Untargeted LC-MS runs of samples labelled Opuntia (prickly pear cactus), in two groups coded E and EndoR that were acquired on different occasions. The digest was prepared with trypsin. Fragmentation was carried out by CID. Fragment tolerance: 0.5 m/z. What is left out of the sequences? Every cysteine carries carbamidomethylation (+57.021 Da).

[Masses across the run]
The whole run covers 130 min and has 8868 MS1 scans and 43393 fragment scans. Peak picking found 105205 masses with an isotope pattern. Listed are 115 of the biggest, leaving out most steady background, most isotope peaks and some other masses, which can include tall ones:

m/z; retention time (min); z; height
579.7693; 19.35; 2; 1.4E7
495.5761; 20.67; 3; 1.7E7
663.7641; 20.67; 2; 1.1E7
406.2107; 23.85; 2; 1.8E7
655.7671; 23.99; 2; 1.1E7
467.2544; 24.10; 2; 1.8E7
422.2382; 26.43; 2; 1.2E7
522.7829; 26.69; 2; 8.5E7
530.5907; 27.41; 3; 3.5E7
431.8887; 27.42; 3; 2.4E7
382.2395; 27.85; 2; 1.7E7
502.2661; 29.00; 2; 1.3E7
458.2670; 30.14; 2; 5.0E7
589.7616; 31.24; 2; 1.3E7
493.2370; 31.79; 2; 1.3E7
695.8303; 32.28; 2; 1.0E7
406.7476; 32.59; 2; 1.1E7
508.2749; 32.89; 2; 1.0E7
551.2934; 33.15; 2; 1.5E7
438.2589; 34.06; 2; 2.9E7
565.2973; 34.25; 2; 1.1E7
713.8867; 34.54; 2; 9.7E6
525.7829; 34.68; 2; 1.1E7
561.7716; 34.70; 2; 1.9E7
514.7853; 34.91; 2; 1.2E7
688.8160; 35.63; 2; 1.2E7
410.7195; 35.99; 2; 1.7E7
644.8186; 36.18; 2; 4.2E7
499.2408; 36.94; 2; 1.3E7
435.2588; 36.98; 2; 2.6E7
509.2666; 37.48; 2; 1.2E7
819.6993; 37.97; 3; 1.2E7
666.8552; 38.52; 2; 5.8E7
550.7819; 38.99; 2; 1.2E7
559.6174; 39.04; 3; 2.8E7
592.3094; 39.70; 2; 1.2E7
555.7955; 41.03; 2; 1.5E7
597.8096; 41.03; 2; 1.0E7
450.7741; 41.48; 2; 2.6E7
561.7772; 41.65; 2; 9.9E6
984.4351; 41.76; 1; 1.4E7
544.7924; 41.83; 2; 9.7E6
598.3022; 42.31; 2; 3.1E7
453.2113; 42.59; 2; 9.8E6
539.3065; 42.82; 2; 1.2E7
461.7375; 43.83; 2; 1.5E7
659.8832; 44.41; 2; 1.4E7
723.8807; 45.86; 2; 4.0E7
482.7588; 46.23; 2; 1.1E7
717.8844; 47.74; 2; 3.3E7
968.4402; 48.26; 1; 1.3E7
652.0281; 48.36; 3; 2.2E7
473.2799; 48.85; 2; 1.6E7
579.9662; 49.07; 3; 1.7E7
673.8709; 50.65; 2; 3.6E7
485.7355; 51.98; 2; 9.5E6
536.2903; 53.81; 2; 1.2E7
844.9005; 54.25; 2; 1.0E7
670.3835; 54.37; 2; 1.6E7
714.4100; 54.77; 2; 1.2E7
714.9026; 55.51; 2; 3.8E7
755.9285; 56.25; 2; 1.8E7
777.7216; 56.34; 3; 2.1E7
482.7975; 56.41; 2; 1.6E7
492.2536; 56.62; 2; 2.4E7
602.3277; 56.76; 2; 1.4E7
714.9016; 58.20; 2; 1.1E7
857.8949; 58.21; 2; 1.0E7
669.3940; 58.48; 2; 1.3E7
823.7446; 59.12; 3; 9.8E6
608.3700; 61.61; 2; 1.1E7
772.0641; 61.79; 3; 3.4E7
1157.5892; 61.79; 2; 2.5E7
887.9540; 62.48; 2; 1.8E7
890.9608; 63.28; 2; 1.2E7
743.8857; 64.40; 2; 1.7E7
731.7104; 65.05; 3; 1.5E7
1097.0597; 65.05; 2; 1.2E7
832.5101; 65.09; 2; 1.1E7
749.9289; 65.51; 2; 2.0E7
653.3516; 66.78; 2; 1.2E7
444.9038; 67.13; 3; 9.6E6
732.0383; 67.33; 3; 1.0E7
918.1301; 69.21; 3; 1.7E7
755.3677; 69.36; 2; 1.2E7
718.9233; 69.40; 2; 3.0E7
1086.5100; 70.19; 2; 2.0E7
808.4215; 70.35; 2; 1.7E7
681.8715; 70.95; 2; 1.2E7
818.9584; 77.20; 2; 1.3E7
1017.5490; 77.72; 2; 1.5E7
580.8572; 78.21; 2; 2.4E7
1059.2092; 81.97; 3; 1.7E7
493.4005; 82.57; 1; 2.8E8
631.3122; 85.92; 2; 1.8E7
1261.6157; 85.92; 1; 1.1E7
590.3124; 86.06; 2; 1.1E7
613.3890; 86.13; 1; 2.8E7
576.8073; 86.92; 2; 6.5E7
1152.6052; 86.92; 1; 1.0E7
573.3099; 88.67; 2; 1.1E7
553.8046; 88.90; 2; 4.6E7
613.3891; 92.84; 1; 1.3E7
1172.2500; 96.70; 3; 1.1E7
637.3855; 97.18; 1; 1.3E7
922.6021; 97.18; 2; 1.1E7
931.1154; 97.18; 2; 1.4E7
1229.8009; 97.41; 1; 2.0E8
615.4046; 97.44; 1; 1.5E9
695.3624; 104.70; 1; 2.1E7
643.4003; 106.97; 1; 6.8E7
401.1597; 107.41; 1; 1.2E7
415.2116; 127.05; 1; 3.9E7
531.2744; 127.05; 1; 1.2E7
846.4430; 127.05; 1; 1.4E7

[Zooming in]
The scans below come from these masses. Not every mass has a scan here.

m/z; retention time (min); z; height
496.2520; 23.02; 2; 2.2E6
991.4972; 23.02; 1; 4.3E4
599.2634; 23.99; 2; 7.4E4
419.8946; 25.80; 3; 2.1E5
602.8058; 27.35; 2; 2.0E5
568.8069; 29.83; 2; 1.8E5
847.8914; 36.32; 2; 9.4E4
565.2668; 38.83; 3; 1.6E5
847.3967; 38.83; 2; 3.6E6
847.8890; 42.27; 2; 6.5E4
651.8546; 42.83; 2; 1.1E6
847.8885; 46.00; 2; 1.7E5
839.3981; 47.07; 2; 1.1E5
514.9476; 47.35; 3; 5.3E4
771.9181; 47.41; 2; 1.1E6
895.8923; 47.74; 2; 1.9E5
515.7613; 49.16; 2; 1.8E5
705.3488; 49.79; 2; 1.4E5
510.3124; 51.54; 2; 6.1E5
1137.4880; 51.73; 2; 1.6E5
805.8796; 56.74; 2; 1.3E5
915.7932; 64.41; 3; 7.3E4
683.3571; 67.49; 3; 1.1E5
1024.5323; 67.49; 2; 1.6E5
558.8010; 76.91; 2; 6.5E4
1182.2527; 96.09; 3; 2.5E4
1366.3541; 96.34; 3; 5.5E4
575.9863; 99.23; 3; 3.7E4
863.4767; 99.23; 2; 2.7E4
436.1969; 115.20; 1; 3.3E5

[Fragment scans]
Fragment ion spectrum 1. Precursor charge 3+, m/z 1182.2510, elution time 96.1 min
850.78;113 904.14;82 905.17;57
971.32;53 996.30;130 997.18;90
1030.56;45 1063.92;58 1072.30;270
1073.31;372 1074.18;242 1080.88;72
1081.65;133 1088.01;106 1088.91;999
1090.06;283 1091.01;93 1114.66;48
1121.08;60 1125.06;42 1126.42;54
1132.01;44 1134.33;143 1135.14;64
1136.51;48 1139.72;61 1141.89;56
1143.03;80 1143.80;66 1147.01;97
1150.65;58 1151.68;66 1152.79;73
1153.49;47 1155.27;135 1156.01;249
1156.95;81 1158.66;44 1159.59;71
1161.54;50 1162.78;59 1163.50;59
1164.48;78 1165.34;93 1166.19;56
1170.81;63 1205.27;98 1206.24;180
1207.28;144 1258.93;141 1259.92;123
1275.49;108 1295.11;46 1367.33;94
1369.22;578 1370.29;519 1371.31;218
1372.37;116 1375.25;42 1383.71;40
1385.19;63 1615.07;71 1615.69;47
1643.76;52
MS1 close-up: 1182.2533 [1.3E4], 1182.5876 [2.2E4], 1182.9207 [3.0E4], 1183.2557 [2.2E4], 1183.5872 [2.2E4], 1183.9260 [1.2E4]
Rank 1: VAGGPLGEVTDPLYPGSSFDPLGLADDPEAFAELK
Certainty: tentative, 60%
What each peak is: {"1088.91": "y21^2+", "1369.22": "b28^2+", "1206.24": "b25^2+ or b13", "1134.33": "y10", "996.30": "b11", "850.78": "y16^2+", "1275.49": "y24^2+", "1205.27": "y11", "997.18": "b11 isotope", "904.14": "y8", "1135.14": "y10 isotope", "905.17": "y8 isotope"}

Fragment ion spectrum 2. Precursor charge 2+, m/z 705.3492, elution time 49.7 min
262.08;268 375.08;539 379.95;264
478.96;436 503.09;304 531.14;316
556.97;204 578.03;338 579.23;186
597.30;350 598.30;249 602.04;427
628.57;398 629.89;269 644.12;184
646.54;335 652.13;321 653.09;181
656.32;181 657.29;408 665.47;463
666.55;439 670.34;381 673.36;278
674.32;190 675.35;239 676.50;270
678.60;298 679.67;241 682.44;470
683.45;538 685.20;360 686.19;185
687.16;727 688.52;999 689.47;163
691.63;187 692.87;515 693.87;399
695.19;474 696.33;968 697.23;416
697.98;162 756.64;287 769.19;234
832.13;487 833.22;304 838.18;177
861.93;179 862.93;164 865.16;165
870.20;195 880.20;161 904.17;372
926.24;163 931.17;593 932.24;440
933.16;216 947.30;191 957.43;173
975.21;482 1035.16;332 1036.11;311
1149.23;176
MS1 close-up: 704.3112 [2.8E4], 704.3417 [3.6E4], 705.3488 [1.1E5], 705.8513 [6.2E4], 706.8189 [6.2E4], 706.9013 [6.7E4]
Rank 1: ESYVVDDAGVLSR
Certainty: firm, 99%
What each peak is: {"696.33": "precursor-H2O^2+", "931.17": "y9", "375.08": "y3", "692.87": "b6", "832.13": "y8", "932.24": "y9 isotope", "478.96": "b4", "602.04": "y6", "597.30": "y11^2+", "578.03": "b5", "1035.16": "b10", "531.14": "y5", "833.22": "y8 isotope", "262.08": "y2", "379.95": "b3"}

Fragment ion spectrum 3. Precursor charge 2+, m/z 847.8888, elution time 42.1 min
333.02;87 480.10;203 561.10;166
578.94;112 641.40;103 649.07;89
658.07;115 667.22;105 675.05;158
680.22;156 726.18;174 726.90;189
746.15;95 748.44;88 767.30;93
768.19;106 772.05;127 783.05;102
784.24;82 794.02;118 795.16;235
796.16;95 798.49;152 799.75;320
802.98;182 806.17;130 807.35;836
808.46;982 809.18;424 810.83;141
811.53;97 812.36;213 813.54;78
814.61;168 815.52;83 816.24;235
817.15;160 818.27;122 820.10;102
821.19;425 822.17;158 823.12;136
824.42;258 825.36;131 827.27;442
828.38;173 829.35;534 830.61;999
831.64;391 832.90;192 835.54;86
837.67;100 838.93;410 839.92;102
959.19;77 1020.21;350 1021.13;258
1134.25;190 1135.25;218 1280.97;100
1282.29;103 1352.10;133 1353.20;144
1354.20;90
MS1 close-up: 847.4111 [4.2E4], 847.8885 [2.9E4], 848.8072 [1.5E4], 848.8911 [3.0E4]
Rank 1: N[+0.9840]QVAM[+15.9949]NPENTVFDAK
Certainty: tentative, 40%
Next best: NQVAM[+15.9949]N[+0.9840]PENTVFDAK - speculative, 30%; NQ[+0.9840]VAM[+15.9949]NPENTVFDAK - speculative, 15%
What each peak is (best match): {"838.93": "precursor-H2O^2+", "1020.21": "y9", "1021.13": "y9 isotope", "480.10": "y4", "1134.25": "y10", "726.18": "y13^2+", "561.10": "b5", "675.05": "b6", "680.22": "y6", "772.05": "b7", "794.02": "y7", "658.07": "b6-NH3", "578.94": "y5", "333.02": "y3"}

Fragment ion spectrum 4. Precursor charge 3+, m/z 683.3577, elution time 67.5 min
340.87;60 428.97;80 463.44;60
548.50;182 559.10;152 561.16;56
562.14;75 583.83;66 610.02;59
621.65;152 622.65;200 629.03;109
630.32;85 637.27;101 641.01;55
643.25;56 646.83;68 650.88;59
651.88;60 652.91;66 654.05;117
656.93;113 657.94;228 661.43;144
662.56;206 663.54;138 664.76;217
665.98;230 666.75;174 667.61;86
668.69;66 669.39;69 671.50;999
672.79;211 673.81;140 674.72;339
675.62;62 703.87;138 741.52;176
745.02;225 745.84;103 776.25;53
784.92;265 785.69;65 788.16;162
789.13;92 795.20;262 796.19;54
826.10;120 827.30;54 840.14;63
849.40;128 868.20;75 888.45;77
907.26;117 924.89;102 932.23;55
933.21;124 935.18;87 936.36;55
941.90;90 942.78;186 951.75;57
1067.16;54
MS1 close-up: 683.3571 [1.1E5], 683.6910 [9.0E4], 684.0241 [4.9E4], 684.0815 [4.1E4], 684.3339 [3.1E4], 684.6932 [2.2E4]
Rank 1: LALVTGGEIASTFDNPESVK
Certainty: good, 90%
What each peak is: {"784.92": "b16-H2O^2+", "548.50": "b12-H2O^2+", "741.52": "b8", "788.16": "y7", "559.10": "y5", "849.40": "b17-H2O^2+", "789.13": "y7 isotope", "562.14": "y10^2+", "463.44": "b10^2+"}

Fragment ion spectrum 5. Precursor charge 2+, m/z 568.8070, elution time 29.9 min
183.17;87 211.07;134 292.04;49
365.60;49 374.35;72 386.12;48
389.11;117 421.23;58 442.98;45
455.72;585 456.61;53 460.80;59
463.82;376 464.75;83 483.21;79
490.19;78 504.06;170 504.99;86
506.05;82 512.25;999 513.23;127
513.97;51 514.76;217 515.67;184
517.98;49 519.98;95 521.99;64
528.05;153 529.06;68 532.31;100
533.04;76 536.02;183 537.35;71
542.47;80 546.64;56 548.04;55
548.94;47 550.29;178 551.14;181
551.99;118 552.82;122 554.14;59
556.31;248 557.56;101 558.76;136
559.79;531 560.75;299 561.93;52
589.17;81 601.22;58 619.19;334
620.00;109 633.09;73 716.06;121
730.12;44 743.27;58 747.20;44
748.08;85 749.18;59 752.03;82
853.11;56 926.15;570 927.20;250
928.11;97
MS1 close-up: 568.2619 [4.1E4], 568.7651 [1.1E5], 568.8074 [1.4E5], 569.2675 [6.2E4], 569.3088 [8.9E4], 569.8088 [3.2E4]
Rank 1: LPPLSNEPNR
Certainty: firm, 98%
What each peak is: {"512.25": "y9^2+", "926.15": "y8", "559.79": "precursor-H2O^2+", "463.82": "y8^2+", "927.20": "y8 isotope", "211.07": "b2", "716.06": "y6", "490.19": "b5-H2O", "421.23": "b4", "386.12": "y3"}

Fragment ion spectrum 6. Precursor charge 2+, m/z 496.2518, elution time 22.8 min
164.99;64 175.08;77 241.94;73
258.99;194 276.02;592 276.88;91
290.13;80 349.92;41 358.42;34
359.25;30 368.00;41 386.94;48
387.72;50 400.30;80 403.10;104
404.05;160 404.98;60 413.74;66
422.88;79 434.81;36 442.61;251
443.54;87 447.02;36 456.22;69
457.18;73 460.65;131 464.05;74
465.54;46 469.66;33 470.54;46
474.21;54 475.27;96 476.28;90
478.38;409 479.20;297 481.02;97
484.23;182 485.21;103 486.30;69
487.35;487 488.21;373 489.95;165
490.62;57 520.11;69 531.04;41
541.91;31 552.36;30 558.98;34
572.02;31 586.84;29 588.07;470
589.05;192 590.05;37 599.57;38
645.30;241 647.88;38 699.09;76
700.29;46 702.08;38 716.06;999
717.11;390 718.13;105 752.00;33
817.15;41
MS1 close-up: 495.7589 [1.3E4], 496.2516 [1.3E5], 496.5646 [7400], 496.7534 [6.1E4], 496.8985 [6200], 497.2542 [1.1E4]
Rank 1: FQQGQLDR
Certainty: firm, 99%
What each peak is: {"716.06": "y6", "276.02": "b2", "487.35": "precursor-H2O^2+", "588.07": "y5", "717.11": "y6 isotope", "258.99": "b2-NH3", "404.05": "b3", "403.10": "y3", "290.13": "y2", "175.08": "y1", "404.98": "b3 isotope", "386.94": "b3-NH3", "817.15": "b7", "531.04": "y4", "702.08": "b6", "572.02": "b5-NH3"}

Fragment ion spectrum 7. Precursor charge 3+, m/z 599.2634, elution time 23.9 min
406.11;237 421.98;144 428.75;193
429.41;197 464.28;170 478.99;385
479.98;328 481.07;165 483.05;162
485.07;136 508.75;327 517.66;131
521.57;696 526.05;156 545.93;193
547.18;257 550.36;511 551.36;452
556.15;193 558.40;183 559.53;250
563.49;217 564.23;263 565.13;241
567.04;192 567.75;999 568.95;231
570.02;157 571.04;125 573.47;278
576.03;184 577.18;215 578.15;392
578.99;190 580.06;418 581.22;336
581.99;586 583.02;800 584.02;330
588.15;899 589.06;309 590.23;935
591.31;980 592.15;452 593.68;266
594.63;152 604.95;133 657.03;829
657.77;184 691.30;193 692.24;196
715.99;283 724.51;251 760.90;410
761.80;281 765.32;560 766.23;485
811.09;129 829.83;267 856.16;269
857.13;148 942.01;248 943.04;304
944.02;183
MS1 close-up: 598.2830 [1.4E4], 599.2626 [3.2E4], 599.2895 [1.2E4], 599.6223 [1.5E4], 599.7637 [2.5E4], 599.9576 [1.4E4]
Rank 1: unidentified

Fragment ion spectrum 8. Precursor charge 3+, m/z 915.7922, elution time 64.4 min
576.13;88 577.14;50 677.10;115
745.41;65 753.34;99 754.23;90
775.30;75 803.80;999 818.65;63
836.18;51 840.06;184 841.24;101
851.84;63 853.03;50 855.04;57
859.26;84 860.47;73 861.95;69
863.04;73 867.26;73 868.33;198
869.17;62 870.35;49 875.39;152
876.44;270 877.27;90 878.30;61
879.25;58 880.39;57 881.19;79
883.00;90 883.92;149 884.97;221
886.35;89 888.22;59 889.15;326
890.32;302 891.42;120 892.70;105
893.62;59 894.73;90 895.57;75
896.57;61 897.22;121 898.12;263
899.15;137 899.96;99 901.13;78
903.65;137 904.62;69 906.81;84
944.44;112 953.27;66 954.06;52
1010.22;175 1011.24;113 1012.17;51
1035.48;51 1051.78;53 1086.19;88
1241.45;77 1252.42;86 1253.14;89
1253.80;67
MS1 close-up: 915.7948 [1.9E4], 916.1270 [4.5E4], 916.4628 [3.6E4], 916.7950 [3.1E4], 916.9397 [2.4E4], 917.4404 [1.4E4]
Rank 1: QIFSEFTGGTKPVDEVGLYTGTGDVK
Certainty: good, 90%
What each peak is: {"868.33": "b16^2+", "840.06": "y8", "1010.22": "y10", "897.22": "b17^2+", "677.10": "y7", "1011.24": "y10 isotope", "944.44": "b18-H2O^2+", "841.24": "y8 isotope", "576.13": "y6", "1252.42": "y24^2+", "859.26": "b16-H2O^2+", "775.30": "y15^2+", "818.65": "b15^2+", "836.18": "b7-NH3"}

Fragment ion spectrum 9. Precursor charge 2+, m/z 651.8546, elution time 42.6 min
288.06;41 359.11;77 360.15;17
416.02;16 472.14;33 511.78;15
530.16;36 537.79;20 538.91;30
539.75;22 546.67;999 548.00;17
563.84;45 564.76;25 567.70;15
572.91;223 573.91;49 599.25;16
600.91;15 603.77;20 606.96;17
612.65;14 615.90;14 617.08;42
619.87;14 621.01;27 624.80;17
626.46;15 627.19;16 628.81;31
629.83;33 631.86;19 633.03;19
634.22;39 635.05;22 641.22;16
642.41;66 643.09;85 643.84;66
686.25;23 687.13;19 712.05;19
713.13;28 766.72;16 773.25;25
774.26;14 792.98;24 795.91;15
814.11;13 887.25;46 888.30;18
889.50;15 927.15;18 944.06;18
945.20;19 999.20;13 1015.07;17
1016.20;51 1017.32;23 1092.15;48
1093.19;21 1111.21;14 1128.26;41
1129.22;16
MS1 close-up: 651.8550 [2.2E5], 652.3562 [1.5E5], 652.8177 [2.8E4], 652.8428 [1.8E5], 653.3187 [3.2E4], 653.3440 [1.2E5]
Rank 1: SAQENSITLAIR
Certainty: firm, 99%
What each peak is: {"572.91": "y10^2+ or y5", "359.11": "y3", "887.25": "y8", "617.08": "b6", "288.06": "y2", "1128.26": "b11", "530.16": "b5", "472.14": "y4", "713.13": "b7-NH3", "773.25": "y7", "686.25": "y6", "888.30": "y8 isotope", "360.15": "y3 isotope", "1129.22": "b11 isotope", "774.26": "y7 isotope"}

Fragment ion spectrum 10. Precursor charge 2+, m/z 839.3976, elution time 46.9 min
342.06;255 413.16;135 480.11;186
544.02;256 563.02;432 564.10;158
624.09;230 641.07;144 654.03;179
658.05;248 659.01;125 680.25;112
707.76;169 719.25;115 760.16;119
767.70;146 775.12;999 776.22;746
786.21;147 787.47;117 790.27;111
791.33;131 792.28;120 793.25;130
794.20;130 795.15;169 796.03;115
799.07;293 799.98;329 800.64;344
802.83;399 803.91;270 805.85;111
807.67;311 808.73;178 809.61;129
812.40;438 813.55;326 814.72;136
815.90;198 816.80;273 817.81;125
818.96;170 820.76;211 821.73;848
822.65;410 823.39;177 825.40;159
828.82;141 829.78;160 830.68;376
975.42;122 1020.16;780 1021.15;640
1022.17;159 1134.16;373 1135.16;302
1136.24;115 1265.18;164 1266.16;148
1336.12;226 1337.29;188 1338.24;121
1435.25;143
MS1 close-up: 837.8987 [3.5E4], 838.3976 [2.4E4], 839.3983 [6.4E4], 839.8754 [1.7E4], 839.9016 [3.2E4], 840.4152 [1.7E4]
Rank 1: NQVAMNPENTVFDAK
Certainty: firm, 99%
What each peak is: {"1020.16": "y9", "1021.15": "y9 isotope", "1134.16": "y10", "1135.16": "y10 isotope", "544.02": "b5", "342.06": "b3", "658.05": "b6", "1336.12": "y12", "1337.29": "y12 isotope", "480.11": "y4", "1265.18": "y11", "1266.16": "y11 isotope", "641.07": "b6-NH3", "1435.25": "y13", "413.16": "b4", "659.01": "b6 isotope", "680.25": "y6"}

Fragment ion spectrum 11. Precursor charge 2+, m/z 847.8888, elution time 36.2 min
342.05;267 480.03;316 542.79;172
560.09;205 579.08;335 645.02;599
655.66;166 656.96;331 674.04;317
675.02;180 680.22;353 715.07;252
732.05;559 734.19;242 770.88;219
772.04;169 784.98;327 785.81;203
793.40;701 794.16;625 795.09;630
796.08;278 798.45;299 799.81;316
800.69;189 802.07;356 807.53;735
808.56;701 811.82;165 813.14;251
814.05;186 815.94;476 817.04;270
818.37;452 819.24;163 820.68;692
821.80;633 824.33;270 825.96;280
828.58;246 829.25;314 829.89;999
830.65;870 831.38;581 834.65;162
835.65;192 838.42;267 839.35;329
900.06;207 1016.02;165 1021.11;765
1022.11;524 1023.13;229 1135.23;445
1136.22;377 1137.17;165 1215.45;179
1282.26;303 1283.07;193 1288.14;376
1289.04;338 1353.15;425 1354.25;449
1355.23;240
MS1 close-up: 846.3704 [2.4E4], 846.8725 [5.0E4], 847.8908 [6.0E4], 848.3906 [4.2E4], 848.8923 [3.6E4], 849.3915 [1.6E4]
Compared with scan 10, the neutral mass is about 16.98 Da heavier. The peaks in common include scan 10's b3, y4 and y6. Moved by the same mass: scan 10's y11 to 1282.26, y12 to 1353.15.
Rank 1: NQVAM[+15.9949]NPEN[+0.9840]TVFDAK
Certainty: good, 90%
What each peak is: {"1021.11": "y9", "795.09": "y7", "1022.11": "y9 isotope", "1354.25": "y12 isotope", "1135.23": "y10", "1353.15": "y12", "1136.22": "y10 isotope", "680.22": "y6", "579.08": "y5", "656.96": "b6-NH3", "674.04": "b6", "480.03": "y4", "1282.26": "y11", "796.08": "y7 isotope", "342.05": "b3", "770.88": "b7", "900.06": "b8", "560.09": "b5", "1283.07": "y11 isotope", "675.02": "b6 isotope", "1215.45": "b11", "542.79": "b5-NH3"}

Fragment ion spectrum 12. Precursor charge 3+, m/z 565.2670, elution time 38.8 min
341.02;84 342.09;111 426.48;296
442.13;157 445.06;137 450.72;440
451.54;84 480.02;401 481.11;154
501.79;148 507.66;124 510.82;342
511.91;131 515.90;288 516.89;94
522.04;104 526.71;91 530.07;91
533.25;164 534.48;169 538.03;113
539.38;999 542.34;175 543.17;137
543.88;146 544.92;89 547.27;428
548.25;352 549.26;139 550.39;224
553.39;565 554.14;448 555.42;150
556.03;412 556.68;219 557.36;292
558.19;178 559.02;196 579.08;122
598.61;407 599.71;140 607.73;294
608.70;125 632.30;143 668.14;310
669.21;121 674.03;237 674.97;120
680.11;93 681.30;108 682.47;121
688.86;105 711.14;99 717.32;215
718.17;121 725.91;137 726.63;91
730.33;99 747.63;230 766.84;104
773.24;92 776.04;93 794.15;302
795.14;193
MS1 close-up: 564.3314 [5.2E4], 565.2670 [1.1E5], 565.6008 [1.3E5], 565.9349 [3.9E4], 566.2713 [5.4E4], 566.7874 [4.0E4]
Compared with scan 11, this peptide measures about 0.98 Da lighter. Shared peaks include scan 11's b3, b6, y4, y5 and y6.
Rank 1: NQVAM[+15.9949]NPENTVFDAK
Certainty: firm, 99%
What each peak is: {"450.72": "b8^2+", "598.61": "b11-H2O^2+", "480.02": "y4", "510.82": "y9^2+", "794.15": "y7", "607.73": "b11^2+", "674.03": "b6", "795.14": "y7 isotope", "481.11": "y4 isotope", "507.66": "b9^2+", "579.08": "y5", "674.97": "b6 isotope", "342.09": "b3", "681.30": "b12^2+", "680.11": "y6"}

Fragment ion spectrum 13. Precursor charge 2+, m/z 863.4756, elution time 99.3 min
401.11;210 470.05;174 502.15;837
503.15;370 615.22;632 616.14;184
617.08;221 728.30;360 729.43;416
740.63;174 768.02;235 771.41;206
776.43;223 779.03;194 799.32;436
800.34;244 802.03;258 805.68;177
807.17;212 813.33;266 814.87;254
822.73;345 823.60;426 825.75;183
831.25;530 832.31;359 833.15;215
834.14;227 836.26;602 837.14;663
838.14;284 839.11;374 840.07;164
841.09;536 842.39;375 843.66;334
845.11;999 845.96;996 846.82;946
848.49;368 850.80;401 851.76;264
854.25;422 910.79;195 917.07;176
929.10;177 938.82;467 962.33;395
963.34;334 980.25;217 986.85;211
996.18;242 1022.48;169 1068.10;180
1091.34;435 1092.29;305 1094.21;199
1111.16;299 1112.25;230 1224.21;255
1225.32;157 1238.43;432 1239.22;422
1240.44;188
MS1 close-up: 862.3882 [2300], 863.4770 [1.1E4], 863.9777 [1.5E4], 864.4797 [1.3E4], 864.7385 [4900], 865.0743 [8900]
Rank 1: ETSGLFEYALLTILR
Certainty: firm, 99%
What each peak is: {"502.15": "y4", "615.22": "y5", "799.32": "y7", "1091.34": "y9", "1238.43": "y10", "854.25": "precursor-H2O^2+", "962.33": "y8", "503.15": "y4 isotope", "728.30": "y6", "1092.29": "y9 isotope", "800.34": "y7 isotope", "617.08": "b6-H2O", "980.25": "b9-H2O", "401.11": "y3", "616.14": "y5 isotope", "470.05": "b5-H2O"}

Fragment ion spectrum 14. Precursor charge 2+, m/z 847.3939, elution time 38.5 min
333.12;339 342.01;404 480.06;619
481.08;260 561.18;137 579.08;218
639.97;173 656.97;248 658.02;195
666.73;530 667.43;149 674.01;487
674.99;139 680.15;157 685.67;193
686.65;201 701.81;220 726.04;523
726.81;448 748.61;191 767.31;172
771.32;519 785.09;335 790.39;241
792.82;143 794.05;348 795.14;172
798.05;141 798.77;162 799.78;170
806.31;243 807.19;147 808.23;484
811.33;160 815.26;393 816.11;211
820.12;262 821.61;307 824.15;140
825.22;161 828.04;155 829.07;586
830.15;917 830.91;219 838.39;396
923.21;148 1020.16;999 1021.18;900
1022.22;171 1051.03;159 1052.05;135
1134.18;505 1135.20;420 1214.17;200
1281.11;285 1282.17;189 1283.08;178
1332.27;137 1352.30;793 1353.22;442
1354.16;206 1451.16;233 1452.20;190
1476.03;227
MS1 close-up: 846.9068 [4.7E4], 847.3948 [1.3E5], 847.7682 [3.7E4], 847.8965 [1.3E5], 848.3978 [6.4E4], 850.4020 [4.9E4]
The same neutral mass as scan 12, at another charge and at about the same time. The peaks in common include scan 12's b3, b6, y4, y5, y6 and y7.
Rank 1: NQVAM[+15.9949]NPENTVFDAK
Certainty: firm, 99%
What each peak is: {"1020.16": "y9", "1352.30": "y12", "480.06": "y4", "726.04": "y13^2+", "771.32": "b7", "1134.18": "y10", "674.01": "b6", "1353.22": "y12 isotope", "1135.20": "y10 isotope", "342.01": "b3", "838.39": "precursor-H2O^2+", "794.05": "y7", "333.12": "y3", "1281.11": "y11", "481.08": "y4 isotope", "656.97": "b6-NH3", "790.39": "y14^2+", "579.08": "y5", "1214.17": "b11", "1282.17": "y11 isotope", "795.14": "y7 isotope", "680.15": "y6", "923.21": "y8", "674.99": "b6 isotope"}

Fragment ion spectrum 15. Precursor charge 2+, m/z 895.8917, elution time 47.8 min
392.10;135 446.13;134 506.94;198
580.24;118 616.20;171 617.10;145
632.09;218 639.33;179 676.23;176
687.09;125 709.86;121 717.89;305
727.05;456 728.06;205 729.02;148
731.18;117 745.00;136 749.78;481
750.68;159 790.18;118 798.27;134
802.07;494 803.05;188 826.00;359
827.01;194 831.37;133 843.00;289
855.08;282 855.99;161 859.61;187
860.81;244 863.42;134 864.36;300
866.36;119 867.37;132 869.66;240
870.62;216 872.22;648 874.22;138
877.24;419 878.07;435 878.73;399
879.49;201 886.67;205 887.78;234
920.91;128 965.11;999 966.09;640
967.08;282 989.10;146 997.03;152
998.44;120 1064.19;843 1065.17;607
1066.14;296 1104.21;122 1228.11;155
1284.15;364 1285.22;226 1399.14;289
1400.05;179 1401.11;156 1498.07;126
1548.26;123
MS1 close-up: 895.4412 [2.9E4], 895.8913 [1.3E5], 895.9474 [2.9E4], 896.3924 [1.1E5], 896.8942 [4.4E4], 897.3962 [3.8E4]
Rank 1: YEVDGYVYDANEEPK
Certainty: firm, 99%
What each peak is: {"965.11": "y8", "1064.19": "y9", "966.09": "y8 isotope", "1065.17": "y9 isotope", "802.07": "y7", "749.78": "y13^2+", "727.05": "b6", "1284.15": "y11", "826.00": "b7", "1285.22": "y11 isotope", "728.06": "b6 isotope", "886.67": "precursor-H2O^2+", "506.94": "b4", "827.01": "b7 isotope", "803.05": "y7 isotope", "989.10": "b8", "687.09": "y6", "1104.21": "b9"}

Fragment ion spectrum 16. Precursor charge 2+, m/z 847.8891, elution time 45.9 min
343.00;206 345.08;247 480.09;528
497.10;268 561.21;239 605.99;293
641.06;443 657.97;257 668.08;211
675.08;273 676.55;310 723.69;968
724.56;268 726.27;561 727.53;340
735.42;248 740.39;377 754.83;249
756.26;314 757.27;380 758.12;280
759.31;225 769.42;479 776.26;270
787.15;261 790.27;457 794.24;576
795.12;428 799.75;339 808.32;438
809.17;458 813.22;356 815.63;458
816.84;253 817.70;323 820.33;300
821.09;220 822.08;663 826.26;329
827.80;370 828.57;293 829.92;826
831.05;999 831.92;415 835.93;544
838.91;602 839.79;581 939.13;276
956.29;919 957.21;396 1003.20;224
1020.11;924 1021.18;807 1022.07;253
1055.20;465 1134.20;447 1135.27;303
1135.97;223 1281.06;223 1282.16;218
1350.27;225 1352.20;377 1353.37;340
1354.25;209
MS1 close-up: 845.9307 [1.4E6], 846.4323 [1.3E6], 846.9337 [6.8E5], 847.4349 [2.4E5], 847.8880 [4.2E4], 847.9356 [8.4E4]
Against scan 14, the neutral mass is about 0.99 Da heavier. Shared peaks include that scan's y4, y7, y9, y10, y12, y13^2+ and y14^2+.
Rank 1: N[+0.9840]QVAM[+15.9949]NPENTVFDAK
Certainty: good, 85%
Next best: NQ[+0.9840]VAM[+15.9949]NPENTVFDAK - speculative, 15%
What each peak is (best match): {"1020.11": "y9", "838.91": "precursor-H2O^2+", "794.24": "y7", "726.27": "y13^2+", "480.09": "y4", "790.27": "y14^2+", "1134.20": "y10", "641.06": "y11^2+", "1352.20": "y12", "1353.37": "y12 isotope", "676.55": "y12^2+", "1135.27": "y10 isotope", "675.08": "b6", "776.26": "y7-H2O", "657.97": "b6-NH3", "561.21": "b5 or y5-H2O", "1003.20": "y9-NH3", "343.00": "b3"}

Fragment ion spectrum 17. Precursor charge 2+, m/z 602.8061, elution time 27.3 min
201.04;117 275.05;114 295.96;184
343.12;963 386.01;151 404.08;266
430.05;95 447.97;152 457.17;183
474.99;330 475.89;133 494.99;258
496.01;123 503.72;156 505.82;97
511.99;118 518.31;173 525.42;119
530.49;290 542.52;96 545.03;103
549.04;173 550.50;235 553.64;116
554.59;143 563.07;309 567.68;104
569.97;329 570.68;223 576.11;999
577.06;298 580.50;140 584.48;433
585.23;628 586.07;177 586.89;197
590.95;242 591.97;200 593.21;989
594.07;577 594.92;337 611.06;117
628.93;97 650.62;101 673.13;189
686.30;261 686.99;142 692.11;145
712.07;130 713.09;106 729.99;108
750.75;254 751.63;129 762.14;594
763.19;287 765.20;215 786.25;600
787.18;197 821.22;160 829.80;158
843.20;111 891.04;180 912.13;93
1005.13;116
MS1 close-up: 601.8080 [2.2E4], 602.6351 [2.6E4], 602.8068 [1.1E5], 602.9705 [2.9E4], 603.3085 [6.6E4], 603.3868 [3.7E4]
Rank 1: EALESVTAEQK
Certainty: firm, 99%
What each peak is: {"576.11": "y5", "762.14": "y7", "474.99": "y4", "577.06": "y5 isotope", "763.19": "y7 isotope", "404.08": "y3", "295.96": "b3-H2O", "386.01": "y3-H2O", "475.89": "y4 isotope", "511.99": "b5-H2O", "201.04": "b2", "611.06": "b6-H2O", "275.05": "y2"}

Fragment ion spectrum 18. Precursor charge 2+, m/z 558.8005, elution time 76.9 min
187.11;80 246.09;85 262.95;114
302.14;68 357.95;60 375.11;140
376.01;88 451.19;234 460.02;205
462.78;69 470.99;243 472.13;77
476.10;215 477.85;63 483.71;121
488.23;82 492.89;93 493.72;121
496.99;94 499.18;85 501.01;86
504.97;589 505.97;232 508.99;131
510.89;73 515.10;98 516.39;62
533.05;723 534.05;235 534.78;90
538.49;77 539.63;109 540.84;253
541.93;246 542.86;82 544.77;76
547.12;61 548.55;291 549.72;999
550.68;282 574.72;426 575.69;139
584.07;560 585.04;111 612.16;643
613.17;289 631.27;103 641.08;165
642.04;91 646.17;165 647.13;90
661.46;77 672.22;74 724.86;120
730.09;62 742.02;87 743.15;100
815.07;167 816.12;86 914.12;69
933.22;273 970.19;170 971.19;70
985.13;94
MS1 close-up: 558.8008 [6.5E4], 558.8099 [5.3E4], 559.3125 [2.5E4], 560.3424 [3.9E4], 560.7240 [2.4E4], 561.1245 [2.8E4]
Rank 1: unknown

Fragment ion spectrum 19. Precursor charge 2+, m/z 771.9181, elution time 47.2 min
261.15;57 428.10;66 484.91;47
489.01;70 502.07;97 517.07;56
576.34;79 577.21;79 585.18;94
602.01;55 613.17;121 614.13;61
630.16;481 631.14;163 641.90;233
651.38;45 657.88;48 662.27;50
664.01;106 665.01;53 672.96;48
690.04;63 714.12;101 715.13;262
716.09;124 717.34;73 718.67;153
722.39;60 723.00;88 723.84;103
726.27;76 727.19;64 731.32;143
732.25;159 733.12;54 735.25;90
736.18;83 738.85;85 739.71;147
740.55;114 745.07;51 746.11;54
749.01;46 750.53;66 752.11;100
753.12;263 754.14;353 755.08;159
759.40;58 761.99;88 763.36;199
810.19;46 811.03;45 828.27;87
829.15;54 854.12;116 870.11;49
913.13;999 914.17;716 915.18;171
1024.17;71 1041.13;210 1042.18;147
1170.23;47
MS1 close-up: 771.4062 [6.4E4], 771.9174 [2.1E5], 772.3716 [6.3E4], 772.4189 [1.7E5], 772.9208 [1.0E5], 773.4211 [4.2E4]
Rank 1: IFLQQPTPESNLR
Certainty: firm, 99%
What each peak is: {"913.13": "y8", "914.17": "y8 isotope", "630.16": "b5", "715.13": "y6", "641.90": "y11^2+", "1041.13": "y9", "631.14": "b5 isotope", "1042.18": "y9 isotope", "716.09": "y6 isotope", "613.17": "b5-NH3", "502.07": "b4", "585.18": "y10^2+", "828.27": "b7", "489.01": "y4", "614.13": "b5-NH3 isotope", "602.01": "a5", "829.15": "b7 isotope", "484.91": "b4-NH3", "810.19": "b7-H2O"}

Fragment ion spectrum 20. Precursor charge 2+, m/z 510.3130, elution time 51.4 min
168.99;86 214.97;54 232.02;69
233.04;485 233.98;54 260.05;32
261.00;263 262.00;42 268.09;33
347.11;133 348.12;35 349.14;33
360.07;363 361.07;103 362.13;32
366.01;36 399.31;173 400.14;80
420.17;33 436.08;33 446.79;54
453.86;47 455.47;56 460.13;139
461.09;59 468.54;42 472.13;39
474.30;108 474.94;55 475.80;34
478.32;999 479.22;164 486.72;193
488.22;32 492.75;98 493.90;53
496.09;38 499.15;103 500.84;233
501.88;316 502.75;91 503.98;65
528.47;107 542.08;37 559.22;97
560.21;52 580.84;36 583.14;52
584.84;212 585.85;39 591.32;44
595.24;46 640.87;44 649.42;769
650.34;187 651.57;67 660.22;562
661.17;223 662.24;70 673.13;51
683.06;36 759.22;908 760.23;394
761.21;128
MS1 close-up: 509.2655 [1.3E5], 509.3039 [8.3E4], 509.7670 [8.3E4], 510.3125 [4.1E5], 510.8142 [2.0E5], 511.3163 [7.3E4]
Rank 1: M[+15.9949]IVTVLSLK
Certainty: firm, 99%
What each peak is: {"759.22": "y7", "660.22": "y6", "233.04": "a2", "360.07": "b3", "261.00": "b2", "661.17": "y6 isotope", "460.13": "y4", "347.11": "y3", "361.07": "b3 isotope", "559.22": "y5", "260.05": "y2"}

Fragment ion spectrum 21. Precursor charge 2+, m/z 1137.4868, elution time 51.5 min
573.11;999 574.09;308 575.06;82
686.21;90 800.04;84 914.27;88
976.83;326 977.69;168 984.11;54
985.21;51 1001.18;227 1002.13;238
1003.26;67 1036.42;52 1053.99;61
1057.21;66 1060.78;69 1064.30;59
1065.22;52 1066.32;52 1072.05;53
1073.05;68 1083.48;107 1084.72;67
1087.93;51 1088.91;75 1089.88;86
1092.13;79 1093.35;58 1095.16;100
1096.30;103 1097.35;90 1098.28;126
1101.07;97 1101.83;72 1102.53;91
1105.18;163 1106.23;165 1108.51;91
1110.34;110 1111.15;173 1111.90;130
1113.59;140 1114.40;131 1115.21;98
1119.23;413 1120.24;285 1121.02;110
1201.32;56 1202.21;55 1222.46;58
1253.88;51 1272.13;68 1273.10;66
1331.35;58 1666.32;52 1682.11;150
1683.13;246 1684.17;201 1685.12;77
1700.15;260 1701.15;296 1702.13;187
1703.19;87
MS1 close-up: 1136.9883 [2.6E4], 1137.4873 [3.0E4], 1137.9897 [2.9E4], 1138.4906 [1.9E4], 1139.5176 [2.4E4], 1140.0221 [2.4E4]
Rank 1: no peptide assigned

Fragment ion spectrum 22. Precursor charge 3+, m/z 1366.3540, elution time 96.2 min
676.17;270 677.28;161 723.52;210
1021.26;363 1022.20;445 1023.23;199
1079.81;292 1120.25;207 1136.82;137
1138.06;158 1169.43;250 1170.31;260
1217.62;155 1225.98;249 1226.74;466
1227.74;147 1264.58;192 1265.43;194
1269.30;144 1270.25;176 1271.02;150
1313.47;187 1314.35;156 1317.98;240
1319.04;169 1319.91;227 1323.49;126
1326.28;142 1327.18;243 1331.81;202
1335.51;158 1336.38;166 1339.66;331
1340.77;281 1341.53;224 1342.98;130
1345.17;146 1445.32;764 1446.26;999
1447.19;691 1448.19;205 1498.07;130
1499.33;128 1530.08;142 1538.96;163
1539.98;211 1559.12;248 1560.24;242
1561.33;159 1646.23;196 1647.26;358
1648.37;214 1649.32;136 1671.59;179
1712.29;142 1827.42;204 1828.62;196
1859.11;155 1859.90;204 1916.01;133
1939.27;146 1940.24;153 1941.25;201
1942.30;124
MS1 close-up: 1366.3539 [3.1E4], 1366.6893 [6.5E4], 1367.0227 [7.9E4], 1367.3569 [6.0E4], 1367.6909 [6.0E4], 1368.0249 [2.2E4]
Rank 1: GPIQLSYNYNYGQAGEALGLDLLSNPDLVETDPVVSFK
Certainty: tentative, 60%
What each peak is: {"1445.32": "y13", "1021.26": "y9", "1079.81": "y20^2+", "676.17": "y6", "1169.43": "b22^2+", "1225.98": "b23^2+", "1120.25": "y10", "1264.58": "y24^2+", "1313.47": "b11", "1538.96": "b29^2+", "1314.35": "b11 isotope", "1859.11": "b35^2+", "1269.30": "b24^2+"}

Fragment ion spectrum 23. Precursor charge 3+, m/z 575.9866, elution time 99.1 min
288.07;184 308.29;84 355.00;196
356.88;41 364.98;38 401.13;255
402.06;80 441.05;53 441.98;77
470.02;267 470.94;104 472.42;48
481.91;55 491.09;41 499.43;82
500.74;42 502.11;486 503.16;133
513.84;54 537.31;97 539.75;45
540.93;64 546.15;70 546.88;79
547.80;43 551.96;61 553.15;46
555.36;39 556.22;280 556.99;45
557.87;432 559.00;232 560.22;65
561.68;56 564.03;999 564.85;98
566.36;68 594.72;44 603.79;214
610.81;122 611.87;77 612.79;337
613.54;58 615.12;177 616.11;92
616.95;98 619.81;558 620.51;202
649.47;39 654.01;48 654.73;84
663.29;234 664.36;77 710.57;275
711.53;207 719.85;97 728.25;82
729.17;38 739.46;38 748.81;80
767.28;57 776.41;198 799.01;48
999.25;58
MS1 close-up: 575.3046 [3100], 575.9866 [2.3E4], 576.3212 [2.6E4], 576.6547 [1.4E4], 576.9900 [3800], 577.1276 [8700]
The same neutral mass as scan 13, at another charge and at about the same time. The peaks in common include scan 13's y3, y4, y5 and y6.
Rank 1: ETSGLFEYALLTILR
Certainty: firm, 99%
What each peak is: {"619.81": "y10^2+", "502.11": "y4", "612.79": "b11^2+", "556.22": "b10^2+", "470.02": "b5-H2O", "401.13": "y3", "663.29": "b12^2+", "603.79": "b11-H2O^2+", "776.41": "b14^2+", "288.07": "y2", "615.12": "y5", "503.16": "y4 isotope", "610.81": "y10-H2O^2+", "470.94": "b5-H2O isotope", "537.31": "y9-H2O^2+", "719.85": "b13^2+", "616.11": "y5 isotope", "308.29": "y5^2+", "499.43": "b9^2+", "728.25": "y6", "402.06": "y3 isotope", "546.15": "y9^2+", "481.91": "y8^2+", "799.01": "y14^2+", "729.17": "y6 isotope"}

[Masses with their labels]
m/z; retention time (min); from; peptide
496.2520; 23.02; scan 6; FQQGQLDR
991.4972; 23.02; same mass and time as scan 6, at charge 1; FQQGQLDR
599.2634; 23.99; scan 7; unknown
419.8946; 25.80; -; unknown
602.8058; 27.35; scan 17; EALESVTAEQK
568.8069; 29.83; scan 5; LPPLSNEPNR
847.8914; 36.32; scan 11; NQVAM[+15.9949]NPEN[+0.9840]TVFDAK
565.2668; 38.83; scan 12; NQVAM[+15.9949]NPENTVFDAK
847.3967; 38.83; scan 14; NQVAM[+15.9949]NPENTVFDAK
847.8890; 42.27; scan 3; N[+0.9840]QVAM[+15.9949]NPENTVFDAK (only a guess)
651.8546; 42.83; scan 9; SAQENSITLAIR
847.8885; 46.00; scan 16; N[+0.9840]QVAM[+15.9949]NPENTVFDAK (site uncertain)
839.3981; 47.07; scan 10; NQVAMNPENTVFDAK
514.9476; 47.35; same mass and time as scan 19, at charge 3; IFLQQPTPESNLR
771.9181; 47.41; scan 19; IFLQQPTPESNLR
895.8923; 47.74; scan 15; YEVDGYVYDANEEPK
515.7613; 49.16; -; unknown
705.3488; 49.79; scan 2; ESYVVDDAGVLSR
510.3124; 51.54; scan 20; M[+15.9949]IVTVLSLK
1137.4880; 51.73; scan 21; unknown
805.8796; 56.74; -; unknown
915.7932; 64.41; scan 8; QIFSEFTGGTKPVDEVGLYTGTGDVK
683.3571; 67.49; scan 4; LALVTGGEIASTFDNPESVK
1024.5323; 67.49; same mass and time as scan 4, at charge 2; LALVTGGEIASTFDNPESVK
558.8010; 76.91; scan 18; unknown
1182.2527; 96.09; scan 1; VAGGPLGEVTDPLYPGSSFDPLGLADDPEAFAELK (uncertain)
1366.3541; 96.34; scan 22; GPIQLSYNYNYGQAGEALGLDLLSNPDLVETDPVVSFK (uncertain)
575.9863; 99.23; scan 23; ETSGLFEYALLTILR
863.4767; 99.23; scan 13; ETSGLFEYALLTILR
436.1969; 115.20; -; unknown